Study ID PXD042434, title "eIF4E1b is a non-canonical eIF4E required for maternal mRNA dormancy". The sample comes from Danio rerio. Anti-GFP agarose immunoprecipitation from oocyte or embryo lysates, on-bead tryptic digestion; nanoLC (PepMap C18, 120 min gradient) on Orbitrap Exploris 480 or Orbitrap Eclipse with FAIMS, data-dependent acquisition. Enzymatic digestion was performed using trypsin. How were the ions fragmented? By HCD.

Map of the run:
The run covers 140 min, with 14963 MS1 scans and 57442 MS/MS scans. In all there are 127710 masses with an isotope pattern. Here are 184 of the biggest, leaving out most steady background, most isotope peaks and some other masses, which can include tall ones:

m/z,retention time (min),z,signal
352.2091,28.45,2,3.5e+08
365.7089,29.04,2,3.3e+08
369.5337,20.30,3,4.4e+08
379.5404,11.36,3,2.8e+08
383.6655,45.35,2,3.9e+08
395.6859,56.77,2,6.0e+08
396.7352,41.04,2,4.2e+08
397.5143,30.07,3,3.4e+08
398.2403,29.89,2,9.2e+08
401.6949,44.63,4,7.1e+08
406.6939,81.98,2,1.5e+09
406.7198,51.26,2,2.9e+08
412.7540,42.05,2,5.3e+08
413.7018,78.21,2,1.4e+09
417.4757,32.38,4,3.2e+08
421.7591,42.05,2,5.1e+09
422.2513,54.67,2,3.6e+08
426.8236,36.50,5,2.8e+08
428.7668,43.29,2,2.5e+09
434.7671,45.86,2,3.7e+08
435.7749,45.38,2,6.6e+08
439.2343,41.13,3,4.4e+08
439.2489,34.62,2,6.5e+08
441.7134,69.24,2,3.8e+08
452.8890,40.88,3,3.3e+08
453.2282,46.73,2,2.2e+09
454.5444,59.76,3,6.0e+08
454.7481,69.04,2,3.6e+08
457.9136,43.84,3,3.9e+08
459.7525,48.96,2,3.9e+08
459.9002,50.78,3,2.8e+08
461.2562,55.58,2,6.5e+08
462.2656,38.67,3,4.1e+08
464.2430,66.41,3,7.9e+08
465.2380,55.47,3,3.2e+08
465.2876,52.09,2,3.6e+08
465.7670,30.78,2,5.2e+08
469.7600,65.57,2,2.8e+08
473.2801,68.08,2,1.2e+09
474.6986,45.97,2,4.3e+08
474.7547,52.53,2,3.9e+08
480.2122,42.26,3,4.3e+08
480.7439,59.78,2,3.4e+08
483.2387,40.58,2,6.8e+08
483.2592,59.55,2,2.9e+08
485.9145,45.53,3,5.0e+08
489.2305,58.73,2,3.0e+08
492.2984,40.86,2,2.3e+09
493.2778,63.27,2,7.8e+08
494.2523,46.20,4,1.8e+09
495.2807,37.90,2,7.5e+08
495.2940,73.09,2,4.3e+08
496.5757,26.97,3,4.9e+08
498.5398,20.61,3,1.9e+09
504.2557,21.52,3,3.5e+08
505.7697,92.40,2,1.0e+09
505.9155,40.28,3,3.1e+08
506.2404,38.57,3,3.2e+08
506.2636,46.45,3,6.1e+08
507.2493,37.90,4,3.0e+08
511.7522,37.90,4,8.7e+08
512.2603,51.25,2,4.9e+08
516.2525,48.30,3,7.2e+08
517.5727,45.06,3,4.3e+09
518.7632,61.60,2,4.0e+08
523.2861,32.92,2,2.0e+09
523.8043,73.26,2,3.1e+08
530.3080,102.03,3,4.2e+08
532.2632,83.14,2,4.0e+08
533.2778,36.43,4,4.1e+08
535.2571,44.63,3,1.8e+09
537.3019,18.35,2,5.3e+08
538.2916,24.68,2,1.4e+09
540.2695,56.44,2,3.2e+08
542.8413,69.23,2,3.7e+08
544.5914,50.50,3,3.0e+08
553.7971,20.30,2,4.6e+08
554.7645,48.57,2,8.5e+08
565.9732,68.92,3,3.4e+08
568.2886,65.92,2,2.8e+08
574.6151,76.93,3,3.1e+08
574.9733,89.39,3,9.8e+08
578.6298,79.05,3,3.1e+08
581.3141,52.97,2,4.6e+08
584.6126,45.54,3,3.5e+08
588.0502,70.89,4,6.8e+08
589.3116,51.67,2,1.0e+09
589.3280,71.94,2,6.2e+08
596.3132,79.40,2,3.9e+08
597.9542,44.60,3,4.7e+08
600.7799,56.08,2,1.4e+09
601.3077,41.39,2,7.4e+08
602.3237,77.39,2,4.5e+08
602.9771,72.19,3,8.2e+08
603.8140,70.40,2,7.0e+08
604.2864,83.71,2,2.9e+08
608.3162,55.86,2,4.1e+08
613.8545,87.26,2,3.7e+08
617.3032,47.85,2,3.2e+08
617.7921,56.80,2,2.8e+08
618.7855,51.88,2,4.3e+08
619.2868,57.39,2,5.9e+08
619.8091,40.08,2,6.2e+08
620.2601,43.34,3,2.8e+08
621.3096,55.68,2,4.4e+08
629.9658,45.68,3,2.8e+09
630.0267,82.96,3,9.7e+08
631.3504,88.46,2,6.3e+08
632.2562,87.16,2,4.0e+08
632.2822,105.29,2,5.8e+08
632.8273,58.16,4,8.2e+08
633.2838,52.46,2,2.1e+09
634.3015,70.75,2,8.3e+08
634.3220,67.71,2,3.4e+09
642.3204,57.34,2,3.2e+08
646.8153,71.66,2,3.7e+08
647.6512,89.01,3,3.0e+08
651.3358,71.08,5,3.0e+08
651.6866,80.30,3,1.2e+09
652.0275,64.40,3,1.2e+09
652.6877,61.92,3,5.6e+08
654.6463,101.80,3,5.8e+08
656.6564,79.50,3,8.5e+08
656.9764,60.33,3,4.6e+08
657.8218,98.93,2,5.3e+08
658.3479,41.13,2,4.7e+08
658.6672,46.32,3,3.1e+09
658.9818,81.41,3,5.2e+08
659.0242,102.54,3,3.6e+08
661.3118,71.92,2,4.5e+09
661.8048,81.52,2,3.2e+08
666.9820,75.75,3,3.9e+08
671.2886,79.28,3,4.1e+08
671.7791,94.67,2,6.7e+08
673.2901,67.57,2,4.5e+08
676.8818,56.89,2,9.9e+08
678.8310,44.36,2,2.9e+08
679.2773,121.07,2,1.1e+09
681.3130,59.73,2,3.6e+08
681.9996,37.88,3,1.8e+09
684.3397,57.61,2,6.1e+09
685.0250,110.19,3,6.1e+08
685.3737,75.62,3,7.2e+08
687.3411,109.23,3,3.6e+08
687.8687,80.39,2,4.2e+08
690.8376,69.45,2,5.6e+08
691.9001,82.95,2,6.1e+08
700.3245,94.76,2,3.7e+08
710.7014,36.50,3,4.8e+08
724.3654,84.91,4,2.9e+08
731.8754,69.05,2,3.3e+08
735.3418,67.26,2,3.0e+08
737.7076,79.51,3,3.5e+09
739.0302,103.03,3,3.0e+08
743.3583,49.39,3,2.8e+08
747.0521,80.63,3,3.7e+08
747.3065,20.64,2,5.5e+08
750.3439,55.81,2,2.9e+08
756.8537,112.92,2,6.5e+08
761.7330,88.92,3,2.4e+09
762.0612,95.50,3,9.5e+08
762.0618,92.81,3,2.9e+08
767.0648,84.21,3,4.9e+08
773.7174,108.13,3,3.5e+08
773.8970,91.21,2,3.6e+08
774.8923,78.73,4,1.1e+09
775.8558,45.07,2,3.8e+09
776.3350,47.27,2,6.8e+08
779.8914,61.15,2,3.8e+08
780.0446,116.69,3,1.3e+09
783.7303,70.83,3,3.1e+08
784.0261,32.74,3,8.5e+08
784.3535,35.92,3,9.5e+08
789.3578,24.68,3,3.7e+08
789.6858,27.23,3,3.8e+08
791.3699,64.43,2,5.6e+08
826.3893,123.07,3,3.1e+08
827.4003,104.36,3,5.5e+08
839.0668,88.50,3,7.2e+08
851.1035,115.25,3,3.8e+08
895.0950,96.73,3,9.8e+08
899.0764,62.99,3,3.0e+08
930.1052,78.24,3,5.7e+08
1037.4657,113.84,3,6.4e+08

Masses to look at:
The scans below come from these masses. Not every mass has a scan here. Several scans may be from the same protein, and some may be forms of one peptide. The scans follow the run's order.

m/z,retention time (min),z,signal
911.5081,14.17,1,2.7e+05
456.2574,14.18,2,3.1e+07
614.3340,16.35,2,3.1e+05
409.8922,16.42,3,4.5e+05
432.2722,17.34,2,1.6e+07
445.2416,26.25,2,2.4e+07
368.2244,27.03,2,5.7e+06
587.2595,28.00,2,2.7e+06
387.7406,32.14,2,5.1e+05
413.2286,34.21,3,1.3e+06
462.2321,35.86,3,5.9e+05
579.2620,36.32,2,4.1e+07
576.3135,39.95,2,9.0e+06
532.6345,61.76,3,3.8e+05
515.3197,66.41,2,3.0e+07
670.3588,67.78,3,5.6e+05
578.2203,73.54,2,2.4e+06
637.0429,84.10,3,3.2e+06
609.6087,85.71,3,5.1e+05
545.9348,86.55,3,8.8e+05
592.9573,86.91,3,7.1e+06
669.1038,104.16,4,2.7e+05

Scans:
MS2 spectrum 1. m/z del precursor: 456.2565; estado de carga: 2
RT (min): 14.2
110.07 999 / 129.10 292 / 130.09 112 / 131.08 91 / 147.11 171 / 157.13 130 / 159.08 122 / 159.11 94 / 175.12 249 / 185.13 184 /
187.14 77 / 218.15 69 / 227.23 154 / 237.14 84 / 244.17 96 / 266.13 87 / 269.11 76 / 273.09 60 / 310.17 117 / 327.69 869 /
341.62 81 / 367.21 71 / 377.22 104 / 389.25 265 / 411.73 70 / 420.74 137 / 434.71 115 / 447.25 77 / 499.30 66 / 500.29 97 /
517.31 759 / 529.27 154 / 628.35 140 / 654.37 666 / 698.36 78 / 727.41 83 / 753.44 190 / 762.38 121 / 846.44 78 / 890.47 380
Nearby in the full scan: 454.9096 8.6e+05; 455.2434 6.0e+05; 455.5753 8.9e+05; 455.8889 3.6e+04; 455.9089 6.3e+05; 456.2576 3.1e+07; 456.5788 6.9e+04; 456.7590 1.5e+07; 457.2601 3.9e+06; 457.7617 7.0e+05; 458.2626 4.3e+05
What each peak is:
ion	m/z
y1 +R	175.12
y3 +LT	389.25
y4 +Q	517.31
y5 +H	654.37
y5++	327.69
y6 +V	753.44
y6++	377.22
y7++ +S	420.74
b2 +AS	159.08
y4-H2O	499.30
y4-NH3	500.29
y7-H2O++	411.73
a2	131.08
prec-H2O++	447.25
int. VH	237.14
int. HQ	266.13
H immonium	110.07
Candidates, best first:
1) ASVHQLTR [confident]

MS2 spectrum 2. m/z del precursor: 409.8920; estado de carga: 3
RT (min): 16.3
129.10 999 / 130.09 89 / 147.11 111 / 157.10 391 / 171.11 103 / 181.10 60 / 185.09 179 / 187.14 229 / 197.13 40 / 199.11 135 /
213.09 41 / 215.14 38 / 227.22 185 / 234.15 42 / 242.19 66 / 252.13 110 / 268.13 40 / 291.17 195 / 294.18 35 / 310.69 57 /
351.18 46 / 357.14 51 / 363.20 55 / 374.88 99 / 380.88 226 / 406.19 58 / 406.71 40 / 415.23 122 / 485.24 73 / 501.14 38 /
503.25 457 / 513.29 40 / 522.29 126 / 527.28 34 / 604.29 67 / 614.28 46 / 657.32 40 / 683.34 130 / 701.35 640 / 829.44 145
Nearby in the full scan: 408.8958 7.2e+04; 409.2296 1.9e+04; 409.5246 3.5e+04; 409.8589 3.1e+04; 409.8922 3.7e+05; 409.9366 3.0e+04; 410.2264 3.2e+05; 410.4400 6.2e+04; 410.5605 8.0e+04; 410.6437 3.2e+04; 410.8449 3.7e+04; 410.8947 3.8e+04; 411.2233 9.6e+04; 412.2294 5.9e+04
What each peak is:
ion	m/z
y1 +K	147.11
y2 +S	234.15
y3 +G	291.17
y4 +D	406.19
y5 +P	503.25
y5++	252.13
y6 +T	604.29
y7 +P	701.35
y7++	351.18
y8 +K	829.44
y8++	415.23
y10++ +TI	522.29
y11+++ +P	380.88
b2 +SP	185.09
y1-H2O	129.10
y1-NH3	130.09
y5-H2O	485.24
y7-H2O	683.34
y8-NH3++	406.71
y10-H2O++	513.29
b3-H2O	268.13
a2	157.10
int. PT-CO	171.11
int. PT-H2O	181.10
int. TI-CO	187.14
int. TI-H2O	197.13
int. PT	199.11
int. PD	213.09
int. TI	215.14
int. IK	242.19
int. PDGS	357.14
Candidates, best first:
1) SPTIKPTPDGSK [confident]

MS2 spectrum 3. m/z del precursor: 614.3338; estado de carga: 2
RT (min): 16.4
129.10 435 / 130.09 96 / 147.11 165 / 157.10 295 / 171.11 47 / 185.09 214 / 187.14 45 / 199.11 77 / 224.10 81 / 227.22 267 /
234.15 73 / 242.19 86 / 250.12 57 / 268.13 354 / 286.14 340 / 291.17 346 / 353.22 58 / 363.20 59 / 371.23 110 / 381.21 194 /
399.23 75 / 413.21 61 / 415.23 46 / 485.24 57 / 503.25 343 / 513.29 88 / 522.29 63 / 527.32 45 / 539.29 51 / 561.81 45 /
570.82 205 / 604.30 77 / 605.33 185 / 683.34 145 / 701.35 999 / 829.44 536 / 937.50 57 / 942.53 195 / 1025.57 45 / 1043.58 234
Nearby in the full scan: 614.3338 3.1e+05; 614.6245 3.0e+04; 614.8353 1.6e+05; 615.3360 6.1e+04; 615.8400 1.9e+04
Same neutral mass as scan 2, in a different charge state and at about the same time. Recurring here: that scan's y2, y3, y5, y6, y7, y8, y8++ and y10++.
What each peak is:
ion	m/z
y1 +K	147.11
y2 +S	234.15
y3 +G	291.17
y5 +PD	503.25
y6 +T	604.30
y7 +P	701.35
y8 +K	829.44
y8++	415.23
y9 +I	942.53
y10 +T	1043.58
y10++	522.29
y11++ +P	570.82
b2 +SP	185.09
b3 +T	286.14
b4 +I	399.23
b5 +K	527.32
b9	937.50
y1-H2O	129.10
y1-NH3	130.09
y5-H2O	485.24
y7-H2O	683.34
y10-H2O	1025.57
y10-H2O++	513.29
y11-H2O++	561.81
b3-H2O	268.13
b4-H2O	381.21
a2	157.10
a4	371.23
prec-H2O++	605.33
int. PT-CO	171.11
int. PT	199.11
int. IK	242.19
Candidates, best first:
1) SPTIKPTPDGSK [confident]

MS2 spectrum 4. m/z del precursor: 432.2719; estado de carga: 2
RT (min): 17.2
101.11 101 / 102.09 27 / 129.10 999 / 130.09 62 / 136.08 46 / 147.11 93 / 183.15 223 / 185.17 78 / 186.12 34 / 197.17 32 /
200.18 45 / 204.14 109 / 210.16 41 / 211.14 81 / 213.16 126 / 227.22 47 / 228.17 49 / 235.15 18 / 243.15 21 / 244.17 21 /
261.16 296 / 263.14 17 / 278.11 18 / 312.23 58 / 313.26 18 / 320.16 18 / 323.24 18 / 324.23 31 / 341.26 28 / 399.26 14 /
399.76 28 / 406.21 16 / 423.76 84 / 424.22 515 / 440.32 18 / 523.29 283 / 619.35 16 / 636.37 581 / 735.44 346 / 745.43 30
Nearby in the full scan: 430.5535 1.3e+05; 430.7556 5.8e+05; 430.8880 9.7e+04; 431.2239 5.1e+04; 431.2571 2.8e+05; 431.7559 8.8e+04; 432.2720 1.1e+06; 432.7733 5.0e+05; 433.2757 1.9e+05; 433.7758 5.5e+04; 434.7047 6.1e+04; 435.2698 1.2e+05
What each peak is:
ion	m/z
y1 +K	147.11
y2 +G	204.14
y3 +G	261.16
y4 +Y	424.22
y5 +V	523.29
y6 +I	636.37
y7 +V	735.44
b2 +KV	228.17
b3 +I	341.26
b4 +V	440.32
y1-H2O	129.10
y1-NH3	130.09
y2-H2O	186.12
y3-H2O	243.15
y4-H2O	406.21
y6-NH3	619.35
b2-H2O	210.16
b2-NH3	211.14
b3-H2O	323.24
b3-NH3	324.23
a1	101.11
a2	200.18
a3	313.26
prec-NH3++	423.76
int. VI-CO	185.17
int. VI	213.16
int. VY-CO	235.15
int. VY	263.14
int. YGG	278.11
int. VIV	312.23
int. VYG	320.16
Y immonium	136.08
Candidates, best first:
1) KVIVYGGK [confident]

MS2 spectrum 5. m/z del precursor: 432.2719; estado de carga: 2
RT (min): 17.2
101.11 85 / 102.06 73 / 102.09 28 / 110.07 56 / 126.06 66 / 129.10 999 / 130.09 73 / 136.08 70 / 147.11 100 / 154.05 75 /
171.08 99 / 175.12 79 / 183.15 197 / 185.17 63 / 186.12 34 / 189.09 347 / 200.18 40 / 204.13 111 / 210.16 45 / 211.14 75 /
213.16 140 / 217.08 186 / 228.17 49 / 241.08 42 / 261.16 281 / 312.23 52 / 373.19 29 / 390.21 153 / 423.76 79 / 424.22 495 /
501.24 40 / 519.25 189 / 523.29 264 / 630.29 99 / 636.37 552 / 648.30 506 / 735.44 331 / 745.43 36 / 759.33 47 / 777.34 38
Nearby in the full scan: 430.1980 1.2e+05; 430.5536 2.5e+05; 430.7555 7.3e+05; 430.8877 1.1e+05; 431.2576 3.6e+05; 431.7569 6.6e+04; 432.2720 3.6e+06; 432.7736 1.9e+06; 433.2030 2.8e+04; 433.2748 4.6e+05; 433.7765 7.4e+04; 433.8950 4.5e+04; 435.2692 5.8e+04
The same precursor as scan 4 and at about the same time. Shared peaks include scan 4's b2, y1, y2, y3, y4, y5, y6 and y7.
What each peak is:
ion	m/z
y1 +K	147.11
y2 +G	204.13
y3 +G	261.16
y4 +Y	424.22
y5 +V	523.29
y6 +I	636.37
y7 +V	735.44
b2 +KV	228.17
y1-H2O	129.10
y1-NH3	130.09
y2-H2O	186.12
b2-H2O	210.16
b2-NH3	211.14
a1	101.11
a2	200.18
prec-NH3++	423.76
int. VI-CO	185.17
int. VI	213.16
int. VIV	312.23
Y immonium	136.08
Candidates, best first:
1) KVIVYGGK [confident]

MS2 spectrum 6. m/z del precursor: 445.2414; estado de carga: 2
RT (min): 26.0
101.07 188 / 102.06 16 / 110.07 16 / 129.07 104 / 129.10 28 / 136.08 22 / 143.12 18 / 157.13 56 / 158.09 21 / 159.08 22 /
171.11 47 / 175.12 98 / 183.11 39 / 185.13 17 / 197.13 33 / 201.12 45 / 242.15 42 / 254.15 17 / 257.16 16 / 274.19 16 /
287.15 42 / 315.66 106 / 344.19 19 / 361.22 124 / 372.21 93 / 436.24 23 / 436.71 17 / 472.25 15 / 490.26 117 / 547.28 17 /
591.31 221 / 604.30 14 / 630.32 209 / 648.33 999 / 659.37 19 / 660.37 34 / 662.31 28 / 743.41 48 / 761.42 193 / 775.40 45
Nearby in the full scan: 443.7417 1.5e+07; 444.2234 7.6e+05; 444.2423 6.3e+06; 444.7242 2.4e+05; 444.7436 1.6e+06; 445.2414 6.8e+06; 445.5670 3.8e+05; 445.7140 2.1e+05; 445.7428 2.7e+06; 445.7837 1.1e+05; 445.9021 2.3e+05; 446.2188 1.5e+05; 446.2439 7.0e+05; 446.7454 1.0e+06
What each peak is:
ion	m/z
y1 +R	175.12
y2 +V	274.19
y3 +S	361.22
y4 +E	490.26
y5 +T	591.31
y6 +G	648.33
y7 +L	761.42
b2 +GA	129.07
b3 +L	242.15
y1-NH3	158.09
y2-NH3	257.16
y3-NH3	344.19
y4-H2O	472.25
y5-H2O++	287.15
y6-H2O	630.32
y6-H2O++	315.66
y7-H2O	743.41
y7-H2O++	372.21
a2	101.07
prec-H2O++	436.24
int. LG-CO	143.12
int. AL-CO	157.13
int. GT	159.08
int. LG	171.11
int. AL	185.13
E immonium	102.06
Candidates, best first:
1) GALGTESVR [confident]

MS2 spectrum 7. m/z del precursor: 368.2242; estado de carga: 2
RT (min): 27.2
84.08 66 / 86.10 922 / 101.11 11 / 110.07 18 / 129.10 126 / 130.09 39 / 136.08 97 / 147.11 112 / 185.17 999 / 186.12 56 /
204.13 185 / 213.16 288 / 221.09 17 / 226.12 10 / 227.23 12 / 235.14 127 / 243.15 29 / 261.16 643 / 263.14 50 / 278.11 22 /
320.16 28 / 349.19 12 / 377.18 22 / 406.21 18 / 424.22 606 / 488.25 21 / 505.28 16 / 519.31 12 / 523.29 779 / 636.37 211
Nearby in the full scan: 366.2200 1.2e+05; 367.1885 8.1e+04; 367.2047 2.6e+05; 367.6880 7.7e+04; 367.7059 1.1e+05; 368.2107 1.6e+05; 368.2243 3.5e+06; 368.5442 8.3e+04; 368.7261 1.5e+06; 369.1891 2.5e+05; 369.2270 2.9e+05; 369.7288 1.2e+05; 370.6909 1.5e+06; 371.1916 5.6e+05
Compared with scan 4, the neutral mass is about 128.10 Da lighter. Recurring here: scan 4's y1, y2, y3, y4, y5 and y6. Moved by the same mass: that scan's b3 to 213.16 (b2 here).
What each peak is:
ion	m/z
y1 +K	147.11
y2 +G	204.13
y3 +G	261.16
y4 +Y	424.22
y5 +V	523.29
y6 +I	636.37
b2 +VI	213.16
y1-H2O	129.10
y1-NH3	130.09
y2-H2O	186.12
y3-H2O	243.15
y4-H2O	406.21
a2	185.17
int. YG	221.09
int. VY-CO	235.14
int. VY	263.14
int. YGG	278.11
int. VYG	320.16
int. VYGG	377.18
K-NH3 immonium	84.08
L/I immonium	86.10
K immonium	101.11
Y immonium	136.08
Candidates, best first:
1) VIVYGGK [confident]

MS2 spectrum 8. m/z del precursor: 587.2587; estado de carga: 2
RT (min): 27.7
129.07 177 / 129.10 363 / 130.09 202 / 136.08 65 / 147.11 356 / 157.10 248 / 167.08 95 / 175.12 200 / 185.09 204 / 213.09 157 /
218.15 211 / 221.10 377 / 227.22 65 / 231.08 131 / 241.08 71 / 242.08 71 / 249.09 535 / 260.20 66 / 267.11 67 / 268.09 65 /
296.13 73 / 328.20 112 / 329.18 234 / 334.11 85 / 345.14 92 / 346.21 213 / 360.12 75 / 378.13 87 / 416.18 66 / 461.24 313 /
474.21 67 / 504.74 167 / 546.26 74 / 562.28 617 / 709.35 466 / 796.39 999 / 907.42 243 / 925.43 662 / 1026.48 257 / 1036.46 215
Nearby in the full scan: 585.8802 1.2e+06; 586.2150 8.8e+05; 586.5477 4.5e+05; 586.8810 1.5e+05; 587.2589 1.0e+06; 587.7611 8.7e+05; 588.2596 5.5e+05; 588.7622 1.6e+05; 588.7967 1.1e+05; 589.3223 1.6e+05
What each peak is:
ion	m/z
y1 +K	147.11
y2 +A	218.15
y3 +Q	346.21
y4 +D	461.24
y5 +T	562.28
y6 +F	709.35
y7 +S	796.39
y8 +E	925.43
y9 +T	1026.48
b2 +M[+15.9949]T	249.09
b3 +E	378.13
y1-H2O	129.10
y1-NH3	130.09
y3-H2O	328.20
y3-NH3	329.18
y8-H2O	907.42
y9-H2O++	504.74
b2-CH4SO	185.09
b2-H2O	231.08
b3-H2O	360.12
a2	221.10
int. TDQ	345.14
int. TDQA	416.18
Candidates, best first:
1) M[+15.9949]TESFTDQAK [confident]

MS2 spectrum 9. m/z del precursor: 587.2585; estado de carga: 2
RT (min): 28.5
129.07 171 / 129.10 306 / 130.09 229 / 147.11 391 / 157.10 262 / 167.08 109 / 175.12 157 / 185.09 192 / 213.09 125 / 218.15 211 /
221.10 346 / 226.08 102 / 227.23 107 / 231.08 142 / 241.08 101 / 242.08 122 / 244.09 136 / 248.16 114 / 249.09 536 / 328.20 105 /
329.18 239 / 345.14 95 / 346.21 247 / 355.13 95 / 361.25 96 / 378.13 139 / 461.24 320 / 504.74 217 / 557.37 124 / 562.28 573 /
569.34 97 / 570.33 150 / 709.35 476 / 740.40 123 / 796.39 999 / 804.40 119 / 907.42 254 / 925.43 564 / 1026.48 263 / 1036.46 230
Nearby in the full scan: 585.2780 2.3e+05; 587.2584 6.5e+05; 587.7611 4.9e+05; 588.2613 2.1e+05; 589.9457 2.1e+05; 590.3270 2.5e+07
The same precursor as scan 8. Recurring here: scan 8's y2, y3, y4, y5, y6, y7, y8 and y9.
What each peak is:
ion	m/z
y1 +K	147.11
y2 +A	218.15
y3 +Q	346.21
y4 +D	461.24
y5 +T	562.28
y6 +F	709.35
y7 +S	796.39
y8 +E	925.43
y9 +T	1026.48
b2 +M[+15.9949]T	249.09
b3 +E	378.13
y1-H2O	129.10
y1-NH3	130.09
y3-NH3	329.18
y8-H2O	907.42
y9-H2O++	504.74
b2-CH4SO	185.09
b2-H2O	231.08
a2	221.10
int. DQ	244.09
int. TDQ	345.14
Candidates, best first:
1) M[+15.9949]TESFTDQAK [confident]

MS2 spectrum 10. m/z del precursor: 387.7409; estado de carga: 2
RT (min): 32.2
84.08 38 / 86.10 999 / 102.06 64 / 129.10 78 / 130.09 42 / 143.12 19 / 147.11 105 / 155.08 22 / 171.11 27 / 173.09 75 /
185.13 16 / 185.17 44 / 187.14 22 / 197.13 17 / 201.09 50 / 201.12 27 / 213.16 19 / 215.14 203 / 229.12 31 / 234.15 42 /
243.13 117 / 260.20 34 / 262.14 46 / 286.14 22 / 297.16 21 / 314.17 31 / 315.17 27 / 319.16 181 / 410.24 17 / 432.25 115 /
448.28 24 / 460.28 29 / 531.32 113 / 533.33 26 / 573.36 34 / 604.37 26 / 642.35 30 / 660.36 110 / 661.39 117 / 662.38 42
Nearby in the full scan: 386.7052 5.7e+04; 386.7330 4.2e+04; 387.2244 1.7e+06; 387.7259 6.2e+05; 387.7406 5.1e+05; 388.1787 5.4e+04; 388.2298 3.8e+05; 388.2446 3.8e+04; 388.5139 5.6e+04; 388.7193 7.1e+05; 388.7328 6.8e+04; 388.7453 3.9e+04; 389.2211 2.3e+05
What each peak is:
ion	m/z
y1 +K	147.11
y2 +S	234.15
y4 +TI	448.28
y6 +GV	604.37
y7 +G	661.39
b2 +LG	171.11
y1-H2O	129.10
y1-NH3	130.09
b5-H2O	410.24
a2	143.12
int. TI-CO	187.14
int. TI-H2O	197.13
int. VT	201.12
int. TI	215.14
int. GGVT	315.17
K-NH3 immonium	84.08
L/I immonium	86.10
Candidates, best first:
1) LGGVTISK [probable]

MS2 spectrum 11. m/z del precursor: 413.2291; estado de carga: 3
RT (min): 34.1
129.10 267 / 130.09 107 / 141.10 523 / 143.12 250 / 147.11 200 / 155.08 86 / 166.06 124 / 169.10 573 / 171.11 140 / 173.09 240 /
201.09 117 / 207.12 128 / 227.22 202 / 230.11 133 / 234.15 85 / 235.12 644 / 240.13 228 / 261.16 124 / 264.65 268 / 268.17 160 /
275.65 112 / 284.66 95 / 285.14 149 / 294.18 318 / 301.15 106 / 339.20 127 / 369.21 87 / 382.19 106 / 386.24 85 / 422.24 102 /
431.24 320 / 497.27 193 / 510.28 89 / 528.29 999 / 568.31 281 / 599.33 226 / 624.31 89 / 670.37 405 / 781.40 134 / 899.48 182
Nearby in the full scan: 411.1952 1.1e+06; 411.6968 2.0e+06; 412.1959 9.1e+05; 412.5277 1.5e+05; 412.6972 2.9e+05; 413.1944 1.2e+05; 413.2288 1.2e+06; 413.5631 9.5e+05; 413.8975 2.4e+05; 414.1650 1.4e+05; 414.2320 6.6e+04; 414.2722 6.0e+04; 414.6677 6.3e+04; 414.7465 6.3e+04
What each peak is:
ion	m/z
y1 +K	147.11
y2 +F	294.18
y3 +H	431.24
y4 +P	528.29
y4++	264.65
y5 +A	599.33
y6 +A	670.37
y8 +TQ	899.48
b2 +AP	169.10
b3 +A	240.13
b4 +V	339.20
b6 +TQ	568.31
y1-H2O	129.10
y1-NH3	130.09
y4-H2O	510.28
y7-NH3	781.40
b5-H2O	422.24
a2	141.10
int. AV-CO	143.12
int. AV	171.11
int. PH-CO	207.12
int. TQ	230.11
int. PH	235.12
int. PAV	268.17
int. HF	285.14
int. TQA	301.15
int. PAVT	369.21
int. PHF	382.19
int. PAVTQ	497.27
Candidates, best first:
1) APAVTQAAPHFK [confident]

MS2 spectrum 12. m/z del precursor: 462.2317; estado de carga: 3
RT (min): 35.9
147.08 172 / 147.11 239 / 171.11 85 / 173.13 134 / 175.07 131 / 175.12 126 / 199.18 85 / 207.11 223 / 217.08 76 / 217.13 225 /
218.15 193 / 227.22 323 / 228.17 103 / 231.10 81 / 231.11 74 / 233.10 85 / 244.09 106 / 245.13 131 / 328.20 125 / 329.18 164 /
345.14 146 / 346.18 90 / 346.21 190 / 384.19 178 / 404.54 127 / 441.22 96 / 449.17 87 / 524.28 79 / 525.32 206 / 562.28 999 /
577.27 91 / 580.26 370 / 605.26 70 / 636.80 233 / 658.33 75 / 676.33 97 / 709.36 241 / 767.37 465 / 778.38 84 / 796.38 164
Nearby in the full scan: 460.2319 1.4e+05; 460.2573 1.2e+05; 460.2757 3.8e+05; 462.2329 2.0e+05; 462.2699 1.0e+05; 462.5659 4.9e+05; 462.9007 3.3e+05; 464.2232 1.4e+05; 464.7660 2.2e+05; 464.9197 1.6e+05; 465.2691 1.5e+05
Compared with scan 8, this peptide measures about 211.17 Da heavier. Recurring here: scan 8's y1, y2, y3, y5, y6 and y7.
What each peak is:
ion	m/z
y1 +K	147.11
y2 +A	218.15
y3 +Q	346.21
y5 +TD	562.28
y6 +F	709.36
y7 +S	796.38
b2 +VK	228.17
b6	676.33
y3-H2O	328.20
y3-NH3	329.18
y6-H2O++	346.18
y7-H2O	778.38
b6-H2O	658.33
int. TDQ	345.14
int. MTES	449.17
Candidates, best first:
1) VKMTESFTDQAK [confident]

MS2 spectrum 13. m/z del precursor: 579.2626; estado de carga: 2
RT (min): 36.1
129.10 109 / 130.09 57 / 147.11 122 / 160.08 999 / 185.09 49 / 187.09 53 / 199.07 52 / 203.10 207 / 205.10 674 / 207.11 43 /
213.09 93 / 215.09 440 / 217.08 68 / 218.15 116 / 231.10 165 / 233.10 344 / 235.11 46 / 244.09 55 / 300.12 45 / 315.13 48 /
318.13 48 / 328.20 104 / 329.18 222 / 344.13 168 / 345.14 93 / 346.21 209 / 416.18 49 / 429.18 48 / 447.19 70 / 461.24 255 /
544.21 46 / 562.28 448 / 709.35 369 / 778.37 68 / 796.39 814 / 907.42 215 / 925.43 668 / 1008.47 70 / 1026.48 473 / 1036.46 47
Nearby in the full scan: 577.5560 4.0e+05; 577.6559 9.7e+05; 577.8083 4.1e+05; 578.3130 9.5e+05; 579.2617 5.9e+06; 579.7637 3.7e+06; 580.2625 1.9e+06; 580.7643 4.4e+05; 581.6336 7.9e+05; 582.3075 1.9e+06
Relative to scan 9, the neutral mass is about 15.99 Da lighter. Shared peaks include scan 9's y2, y3, y4, y5, y6, y7, y8 and y9. Moved by the same mass: scan 9's b2 to 233.10.
What each peak is:
ion	m/z
y1 +K	147.11
y2 +A	218.15
y3 +Q	346.21
y4 +D	461.24
y5 +T	562.28
y6 +F	709.35
y7 +S	796.39
y8 +E	925.43
y9 +T	1026.48
b2 +MT	233.10
y1-H2O	129.10
y1-NH3	130.09
y3-H2O	328.20
y3-NH3	329.18
y7-H2O	778.37
y8-H2O	907.42
y9-H2O	1008.47
b2-H2O	215.09
b3-H2O	344.13
a2	205.10
int. ES-H2O	199.07
int. TE-CO	203.10
int. SF-CO	207.11
int. TE-H2O	213.09
int. ES	217.08
int. TE	231.10
int. SF	235.11
int. DQ	244.09
int. TES-H2O	300.12
int. DQA	315.13
int. TES	318.13
int. TDQ	345.14
int. TDQA	416.18
Candidates, best first:
1) MTESFTDQAK [confident]

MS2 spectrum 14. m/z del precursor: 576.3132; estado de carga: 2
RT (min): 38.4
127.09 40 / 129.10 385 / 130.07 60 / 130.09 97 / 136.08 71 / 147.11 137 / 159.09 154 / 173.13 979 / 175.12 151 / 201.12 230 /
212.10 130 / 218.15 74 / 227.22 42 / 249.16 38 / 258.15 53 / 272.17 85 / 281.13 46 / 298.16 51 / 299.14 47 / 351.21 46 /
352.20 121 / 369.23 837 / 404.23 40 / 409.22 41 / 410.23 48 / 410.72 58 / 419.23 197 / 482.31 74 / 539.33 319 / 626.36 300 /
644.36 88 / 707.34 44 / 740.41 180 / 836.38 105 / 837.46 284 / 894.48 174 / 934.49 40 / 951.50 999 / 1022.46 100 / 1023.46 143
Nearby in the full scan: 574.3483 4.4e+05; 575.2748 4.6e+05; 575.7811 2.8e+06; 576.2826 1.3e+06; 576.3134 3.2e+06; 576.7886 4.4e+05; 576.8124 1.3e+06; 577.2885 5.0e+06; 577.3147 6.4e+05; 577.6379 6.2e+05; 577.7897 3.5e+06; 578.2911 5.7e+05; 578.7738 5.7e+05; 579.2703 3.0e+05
What each peak is:
ion	m/z
y1 +R	175.12
y2 +P	272.17
y3 +P	369.23
y4 +L	482.31
y5 +G	539.33
y6 +S	626.36
y7 +N	740.41
y8 +P	837.46
y8++	419.23
y9 +G	894.48
y10 +G	951.50
b2 +SL	201.12
b3 +G	258.15
y3-H2O	351.21
y3-NH3	352.20
y8-H2O++	410.23
y8-NH3++	410.72
a2	173.13
int. PN	212.10
int. PNS-H2O	281.13
int. PNS	299.14
Candidates, best first:
1) SLGGPNSGLPPR [confident]
Apparently also in the isolation window: KWEESSWAK, 2+, precursor 575.78. Ions: y1 147.11, y2 218.15, y3 404.23, y6 707.34, y7 836.38, y8 1022.46

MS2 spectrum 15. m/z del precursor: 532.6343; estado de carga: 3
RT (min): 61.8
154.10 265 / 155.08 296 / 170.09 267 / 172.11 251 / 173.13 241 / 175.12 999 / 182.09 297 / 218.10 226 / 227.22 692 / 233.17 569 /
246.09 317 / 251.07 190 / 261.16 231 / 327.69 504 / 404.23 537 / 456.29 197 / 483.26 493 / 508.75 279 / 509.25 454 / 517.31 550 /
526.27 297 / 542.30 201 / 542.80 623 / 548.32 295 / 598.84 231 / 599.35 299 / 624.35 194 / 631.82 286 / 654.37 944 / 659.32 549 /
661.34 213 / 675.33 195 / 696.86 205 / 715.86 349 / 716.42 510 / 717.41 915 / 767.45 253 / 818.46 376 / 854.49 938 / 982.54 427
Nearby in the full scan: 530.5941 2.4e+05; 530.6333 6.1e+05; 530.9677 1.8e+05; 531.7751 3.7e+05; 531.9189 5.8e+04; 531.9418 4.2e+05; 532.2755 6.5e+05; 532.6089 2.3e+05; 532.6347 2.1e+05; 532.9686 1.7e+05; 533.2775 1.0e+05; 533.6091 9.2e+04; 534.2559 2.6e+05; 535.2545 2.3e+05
What each peak is:
ion	m/z
y1 +R	175.12
y4 +SAA	404.23
y5 +L	517.31
y6 +H	654.37
y6++	327.69
y7 +I	767.45
y8 +S	854.49
y9 +Q	982.54
y10++ +L	548.32
y11++ +T	598.84
b2-H2O	182.09
b5-H2O	483.26
a2	172.11
y11++ isotope	599.35
Candidates, best first:
1) QALSTLQSIHLSAAR [confident]

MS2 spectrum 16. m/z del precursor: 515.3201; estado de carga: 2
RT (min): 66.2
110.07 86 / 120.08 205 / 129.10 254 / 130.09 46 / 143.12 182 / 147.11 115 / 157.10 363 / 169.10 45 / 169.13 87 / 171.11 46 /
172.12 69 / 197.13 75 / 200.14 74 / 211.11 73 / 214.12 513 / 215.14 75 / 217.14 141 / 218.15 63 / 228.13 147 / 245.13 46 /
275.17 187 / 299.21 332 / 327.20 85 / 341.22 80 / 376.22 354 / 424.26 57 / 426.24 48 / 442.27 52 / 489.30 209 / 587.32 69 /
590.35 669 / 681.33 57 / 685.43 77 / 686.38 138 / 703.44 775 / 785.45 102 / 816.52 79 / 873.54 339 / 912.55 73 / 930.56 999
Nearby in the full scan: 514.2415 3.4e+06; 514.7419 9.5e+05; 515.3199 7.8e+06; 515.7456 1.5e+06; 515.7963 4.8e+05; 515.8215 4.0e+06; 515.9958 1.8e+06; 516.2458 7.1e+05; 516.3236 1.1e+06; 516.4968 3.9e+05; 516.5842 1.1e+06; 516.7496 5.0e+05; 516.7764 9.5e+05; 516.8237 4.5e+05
What each peak is:
ion	m/z
y1 +K	147.11
y2 +A	218.15
y3 +G	275.17
y4 +T	376.22
y5 +L	489.30
y6 +T	590.35
y7 +L	703.44
y8 +L	816.52
y9 +G	873.54
y10 +G	930.56
b2 +VG	157.10
b3 +G	214.12
b4 +L	327.20
y1-NH3	130.09
y2-H2O	200.14
y7-H2O	685.43
y10-H2O	912.55
a2	129.10
a4	299.21
int. GL-CO	143.12
int. GL	171.11
int. LT-H2O	197.13
int. LT	215.14
int. GGL	228.13
int. GGLL	341.22
Candidates, best first:
1) VGGLLTLTGAK [confident]

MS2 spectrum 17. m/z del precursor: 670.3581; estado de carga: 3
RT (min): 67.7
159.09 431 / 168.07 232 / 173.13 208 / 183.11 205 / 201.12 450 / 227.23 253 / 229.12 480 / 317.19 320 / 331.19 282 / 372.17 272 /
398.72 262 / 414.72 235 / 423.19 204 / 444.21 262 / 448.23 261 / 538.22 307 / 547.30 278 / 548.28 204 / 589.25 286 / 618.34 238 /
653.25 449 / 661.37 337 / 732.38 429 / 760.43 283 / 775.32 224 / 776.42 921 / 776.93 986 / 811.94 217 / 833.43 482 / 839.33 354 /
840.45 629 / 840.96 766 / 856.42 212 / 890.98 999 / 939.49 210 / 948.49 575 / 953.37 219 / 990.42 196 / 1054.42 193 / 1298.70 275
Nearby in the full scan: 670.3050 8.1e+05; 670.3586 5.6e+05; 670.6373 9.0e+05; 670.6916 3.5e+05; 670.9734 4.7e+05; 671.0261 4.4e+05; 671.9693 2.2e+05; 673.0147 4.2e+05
What each peak is:
ion	m/z
y3 +SWR	448.23
y4 +V	547.30
y5 +A	618.34
y6 +N	732.38
y7 +T	833.43
y12	1298.70
y14++ +PR	776.42
y15++ +A	811.94
y16++ +G	840.45
y17++ +T	890.98
y18++ +D	948.49
b2 +LD	229.12
y18-H2O++	939.49
a2	201.12
W immonium	159.09
y14++ isotope	776.93
y16++ isotope	840.96
Candidates, best first:
1) LDTGAPRPPATVTNAVSWR [confident]

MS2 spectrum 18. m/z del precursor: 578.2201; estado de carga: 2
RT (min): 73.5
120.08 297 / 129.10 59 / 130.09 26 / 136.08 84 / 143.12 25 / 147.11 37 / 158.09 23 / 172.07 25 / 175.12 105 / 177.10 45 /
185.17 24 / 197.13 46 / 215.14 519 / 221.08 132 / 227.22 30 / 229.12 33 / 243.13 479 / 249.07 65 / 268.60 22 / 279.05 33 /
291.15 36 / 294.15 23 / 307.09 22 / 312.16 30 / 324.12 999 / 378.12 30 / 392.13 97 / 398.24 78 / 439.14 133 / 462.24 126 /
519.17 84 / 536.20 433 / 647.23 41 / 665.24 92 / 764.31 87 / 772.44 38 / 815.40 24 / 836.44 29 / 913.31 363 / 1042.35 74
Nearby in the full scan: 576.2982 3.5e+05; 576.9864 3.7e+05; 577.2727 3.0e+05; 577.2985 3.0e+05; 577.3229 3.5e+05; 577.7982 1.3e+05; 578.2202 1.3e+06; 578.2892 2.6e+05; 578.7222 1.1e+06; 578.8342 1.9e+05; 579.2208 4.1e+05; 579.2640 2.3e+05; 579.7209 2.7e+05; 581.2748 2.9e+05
What each peak is:
ion	m/z
y1 +R	175.12
y2 +C[+45.9877]	324.12
y3 +N[+0.9840]	439.14
y4 +P	536.20
y4++	268.60
y5 +E	665.24
y6 +V	764.31
y7 +C[+45.9877]	913.31
y8 +E	1042.35
b2 +LE	243.13
b3 +C[+45.9877]	392.13
y1-NH3	158.09
y2-NH3	307.09
y4-NH3	519.17
y5-H2O	647.23
a2	215.14
int. C[+45.9877]V-CO	221.08
int. VE	229.12
int. C[+45.9877]V	249.07
int. EC[+45.9877]	279.05
int. EC[+45.9877]V	378.12
Candidates, best first:
1) LEC[+45.9877]VEPN[+0.9840]C[+45.9877]R [probable]

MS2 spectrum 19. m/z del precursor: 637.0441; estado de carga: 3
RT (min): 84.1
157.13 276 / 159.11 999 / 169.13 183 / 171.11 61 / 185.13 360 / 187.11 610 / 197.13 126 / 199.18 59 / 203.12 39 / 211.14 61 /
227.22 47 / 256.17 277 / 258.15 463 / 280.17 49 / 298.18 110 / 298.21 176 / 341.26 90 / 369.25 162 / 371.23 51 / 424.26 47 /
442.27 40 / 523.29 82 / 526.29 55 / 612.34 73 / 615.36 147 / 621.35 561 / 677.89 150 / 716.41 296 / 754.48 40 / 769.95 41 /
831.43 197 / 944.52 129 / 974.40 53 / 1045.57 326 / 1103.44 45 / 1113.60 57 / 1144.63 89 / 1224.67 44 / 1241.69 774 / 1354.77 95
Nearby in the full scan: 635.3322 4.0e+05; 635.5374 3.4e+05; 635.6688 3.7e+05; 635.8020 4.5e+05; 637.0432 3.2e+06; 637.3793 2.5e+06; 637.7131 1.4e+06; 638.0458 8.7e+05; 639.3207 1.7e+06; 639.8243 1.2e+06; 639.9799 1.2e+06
What each peak is:
ion	m/z
y5	615.36
y6 +T	716.41
y7 +D	831.43
y8 +L	944.52
y9 +T	1045.57
y9++	523.29
y10 +V	1144.63
y11 +P	1241.69
y11++	621.35
y12 +L	1354.77
y12++	677.89
y14++ +AI	769.95
b2 +SV	187.11
b3 +A	258.15
b4 +L	371.23
b5 +A	442.27
y11-NH3	1224.67
y11-H2O++	612.34
b5-H2O	424.26
a2	159.11
int. AL-CO	157.13
int. PV-CO	169.13
int. VA	171.11
int. AL	185.13
int. PV	197.13
int. LP	211.14
int. ALA	256.17
int. PVT-H2O	280.17
int. PVT	298.18
int. LAI	298.21
int. ALAI	369.25
int. PVTLD	526.29
Candidates, best first:
1) SVALAILPVTLDTPTNRK [confident]

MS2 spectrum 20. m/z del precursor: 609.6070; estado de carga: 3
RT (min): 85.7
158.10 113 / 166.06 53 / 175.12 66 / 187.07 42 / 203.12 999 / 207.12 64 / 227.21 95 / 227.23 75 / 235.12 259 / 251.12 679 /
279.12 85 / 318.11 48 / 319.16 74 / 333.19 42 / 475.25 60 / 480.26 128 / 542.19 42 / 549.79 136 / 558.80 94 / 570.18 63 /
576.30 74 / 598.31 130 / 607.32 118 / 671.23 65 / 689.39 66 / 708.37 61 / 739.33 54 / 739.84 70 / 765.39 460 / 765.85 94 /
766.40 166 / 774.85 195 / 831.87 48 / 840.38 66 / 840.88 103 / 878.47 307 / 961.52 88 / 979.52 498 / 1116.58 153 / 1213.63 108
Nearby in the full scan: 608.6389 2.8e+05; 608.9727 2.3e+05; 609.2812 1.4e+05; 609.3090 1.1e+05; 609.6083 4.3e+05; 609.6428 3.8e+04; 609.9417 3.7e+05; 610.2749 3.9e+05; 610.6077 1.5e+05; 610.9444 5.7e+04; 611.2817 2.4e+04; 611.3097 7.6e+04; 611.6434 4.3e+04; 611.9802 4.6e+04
What each peak is:
ion	m/z
y1 +R	175.12
y3 +GT	333.19
y4 +F	480.26
y6 +VE	708.37
y7 +G	765.39
y8 +I	878.47
y9 +T	979.52
y10 +H	1116.58
y10++	558.80
y11 +P	1213.63
y11++	607.32
y13++ +DC[+45.9877]	739.33
y14++ +A	774.85
y15++ +M	840.38
b2 +FM	279.12
y9-H2O	961.52
y10-H2O++	549.79
y11-H2O++	598.31
y14-H2O++	765.85
a2	251.12
int. AD	187.07
int. PH-CO	207.12
int. PH	235.12
int. MAD	318.11
y13++ isotope	739.84
y15++ isotope	840.88
Candidates, best first:
1) FMADC[+45.9877]PHTIGVEFGTR [probable]

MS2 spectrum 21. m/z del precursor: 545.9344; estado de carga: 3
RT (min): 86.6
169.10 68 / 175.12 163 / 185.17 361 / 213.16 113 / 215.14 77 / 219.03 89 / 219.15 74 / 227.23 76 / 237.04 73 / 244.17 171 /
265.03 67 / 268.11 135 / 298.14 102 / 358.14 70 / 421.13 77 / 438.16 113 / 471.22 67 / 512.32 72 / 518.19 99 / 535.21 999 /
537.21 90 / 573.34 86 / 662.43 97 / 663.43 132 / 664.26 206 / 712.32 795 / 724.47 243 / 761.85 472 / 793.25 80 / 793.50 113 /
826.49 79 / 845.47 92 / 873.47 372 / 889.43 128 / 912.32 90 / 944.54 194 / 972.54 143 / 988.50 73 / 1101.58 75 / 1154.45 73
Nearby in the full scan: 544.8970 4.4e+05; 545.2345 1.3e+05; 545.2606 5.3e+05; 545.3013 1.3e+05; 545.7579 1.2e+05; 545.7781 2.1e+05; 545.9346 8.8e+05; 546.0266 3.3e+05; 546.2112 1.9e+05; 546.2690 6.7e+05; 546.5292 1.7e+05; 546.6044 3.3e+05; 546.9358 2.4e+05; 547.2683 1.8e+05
What each peak is:
ion	m/z
y1 +R	175.12
y3 +NC[+45.9877]	438.16
y4 +P	535.21
y4++	268.11
y5 +E	664.26
y7 +C[+45.9877]V	912.32
y9 +LE	1154.45
y11++ +LR	712.32
y12++ +V	761.85
b2 +IV	213.16
b6	724.47
b7 +C[+45.9877]	873.47
b8 +V	972.54
b9 +E	1101.58
y3-NH3	421.13
y4-NH3	518.19
a2	185.17
a8	944.54
int. LRLE	512.32
Candidates, best first:
1) IVLRLEC[+45.9877]VEPNC[+45.9877]R [probable]

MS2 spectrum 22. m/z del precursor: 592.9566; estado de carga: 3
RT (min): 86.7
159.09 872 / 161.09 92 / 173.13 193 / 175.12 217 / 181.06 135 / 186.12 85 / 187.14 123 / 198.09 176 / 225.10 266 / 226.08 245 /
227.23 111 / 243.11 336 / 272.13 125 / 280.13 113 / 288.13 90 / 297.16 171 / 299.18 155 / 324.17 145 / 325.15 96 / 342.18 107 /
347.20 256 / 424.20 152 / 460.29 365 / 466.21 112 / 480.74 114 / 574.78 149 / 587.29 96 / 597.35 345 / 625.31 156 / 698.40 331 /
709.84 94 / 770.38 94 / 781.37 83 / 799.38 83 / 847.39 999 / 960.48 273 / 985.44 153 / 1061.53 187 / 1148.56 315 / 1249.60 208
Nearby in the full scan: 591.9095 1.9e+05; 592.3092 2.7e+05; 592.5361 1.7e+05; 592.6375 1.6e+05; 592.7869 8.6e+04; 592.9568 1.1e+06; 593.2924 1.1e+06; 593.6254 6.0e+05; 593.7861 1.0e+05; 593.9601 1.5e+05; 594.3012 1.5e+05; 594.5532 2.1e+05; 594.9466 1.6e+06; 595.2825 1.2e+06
What each peak is:
ion	m/z
y1 +R	175.12
y3 +AT	347.20
y4 +L	460.29
y5 +H	597.35
y5++	299.18
y6 +T	698.40
y7 +C[+45.9877]	847.39
y7++	424.20
y8 +I	960.48
y8++	480.74
y9 +T	1061.53
y10 +S	1148.56
y10++	574.78
y11 +T	1249.60
y11++	625.31
b2 +QN	243.11
b3 +V	342.18
y12-NH3++	709.84
b2-H2O	225.10
b2-NH3	226.08
b3-H2O	324.17
b3-NH3	325.15
b7-H2O	799.38
int. WT	288.13
W immonium	159.09
Candidates, best first:
1) QNVWTSTIC[+45.9877]THLATR [probable]

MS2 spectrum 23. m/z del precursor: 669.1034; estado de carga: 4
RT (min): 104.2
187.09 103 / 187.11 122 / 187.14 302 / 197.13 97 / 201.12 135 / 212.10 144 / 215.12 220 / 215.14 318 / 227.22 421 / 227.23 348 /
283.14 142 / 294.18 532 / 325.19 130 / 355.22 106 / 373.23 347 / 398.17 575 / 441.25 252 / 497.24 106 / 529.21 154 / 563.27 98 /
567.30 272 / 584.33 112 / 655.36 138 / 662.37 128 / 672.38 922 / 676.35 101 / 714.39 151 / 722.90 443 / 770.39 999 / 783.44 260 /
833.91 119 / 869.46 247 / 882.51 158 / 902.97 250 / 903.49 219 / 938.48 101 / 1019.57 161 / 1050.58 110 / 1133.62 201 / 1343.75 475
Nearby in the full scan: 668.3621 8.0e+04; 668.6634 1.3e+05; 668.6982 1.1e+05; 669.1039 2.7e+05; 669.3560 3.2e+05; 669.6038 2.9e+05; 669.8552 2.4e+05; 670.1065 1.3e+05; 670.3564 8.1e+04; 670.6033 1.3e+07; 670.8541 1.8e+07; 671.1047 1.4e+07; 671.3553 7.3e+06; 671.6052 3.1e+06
What each peak is:
ion	m/z
y2 +FK	294.18
y3 +F	441.25
y6 +TQL	783.44
y7 +V	882.51
y8 +H	1019.57
y9 +N	1133.62
y9++	567.30
y11 +PL	1343.75
y11++	672.38
y12++ +T	722.90
y15++ +SSW	902.97
b3 +KIM	373.23
b5 +PN	584.33
b6 +A	655.36
b7 +D	770.39
b8 +V	869.46
y12-NH3++	714.39
b3-H2O	355.22
b9-H2O	938.48
int. VS	187.11
int. VT	201.12
int. PN	212.10
int. PNA	283.14
int. PLN	325.19
int. PNAD	398.17
int. PNADV	497.24
int. PLNHVT	662.37
Candidates, best first:
1) KIMPNADVSSWTPLNHVTQLFFK [confident]

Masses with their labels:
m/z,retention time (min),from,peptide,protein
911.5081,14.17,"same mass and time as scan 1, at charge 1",ASVHQLTR,qdprb.4
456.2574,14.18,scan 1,ASVHQLTR,qdprb.4
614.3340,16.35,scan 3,SPTIKPTPDGSK,prdx3
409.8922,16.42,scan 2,SPTIKPTPDGSK,prdx3
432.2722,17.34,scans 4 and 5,KVIVYGGK,qdprb.4
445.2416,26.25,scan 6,GALGTESVR,qdprb.4
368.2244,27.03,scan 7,VIVYGGK,qdprb.4
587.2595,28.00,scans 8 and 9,M[+15.9949]TESFTDQAK,qdprb.4
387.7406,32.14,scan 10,LGGVTISK,mto1
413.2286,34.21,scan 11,APAVTQAAPHFK,prdx3
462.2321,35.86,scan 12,VKMTESFTDQAK,qdprb.4
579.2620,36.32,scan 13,MTESFTDQAK,qdprb.4
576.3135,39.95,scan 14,SLGGPNSGLPPR,qdprb.4
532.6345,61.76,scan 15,QALSTLQSIHLSAAR,mto1
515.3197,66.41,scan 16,VGGLLTLTGAK,qdprb.4
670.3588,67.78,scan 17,LDTGAPRPPATVTNAVSWR,ap1m1
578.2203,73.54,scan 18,LEC[+45.9877]VEPN[+0.9840]C[+45.9877]R,rpl36a
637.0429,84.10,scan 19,SVALAILPVTLDTPTNRK,qdprb.4
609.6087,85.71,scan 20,FMADC[+45.9877]PHTIGVEFGTR,rab14
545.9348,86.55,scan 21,IVLRLEC[+45.9877]VEPNC[+45.9877]R,rpl36a
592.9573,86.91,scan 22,QNVWTSTIC[+45.9877]THLATR,qdprb.4
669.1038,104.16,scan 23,KIMPNADVSSWTPLNHVTQLFFK,qdprb.4

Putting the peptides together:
- Scans 1, 4, 5, 6, 7, 8, 9, 12, 13, 14, 16, 19, 22 and 23: 11 peptides of Dihydropteridine reductase (qdprb.4, A8KB38). These scans cover residues 24-40, 66-77, 122-136, 140-150 and 167-226 of its 257 residues.
- Scans 2, 3 and 11: 2 peptides of Thioredoxin-dependent peroxide reductase, mitochondrial (prdx3, Q5BJB9). These scans cover residues 57-68 and 232-243 of its 250 residues.
- Scans 10 and 15: 2 peptides of 5-taurinomethyluridine-[tRNA] synthase subunit MTO1, mitochondrial isoform X1 (mto1, A0A8M3B787). These scans cover residues 542-556 and 561-568 of its 695 residues.
- Scans 18 and 21: 2 peptides of Large ribosomal subunit protein eL42 (rpl36a, P61485). These scans cover residues 66-78 of its 106 residues.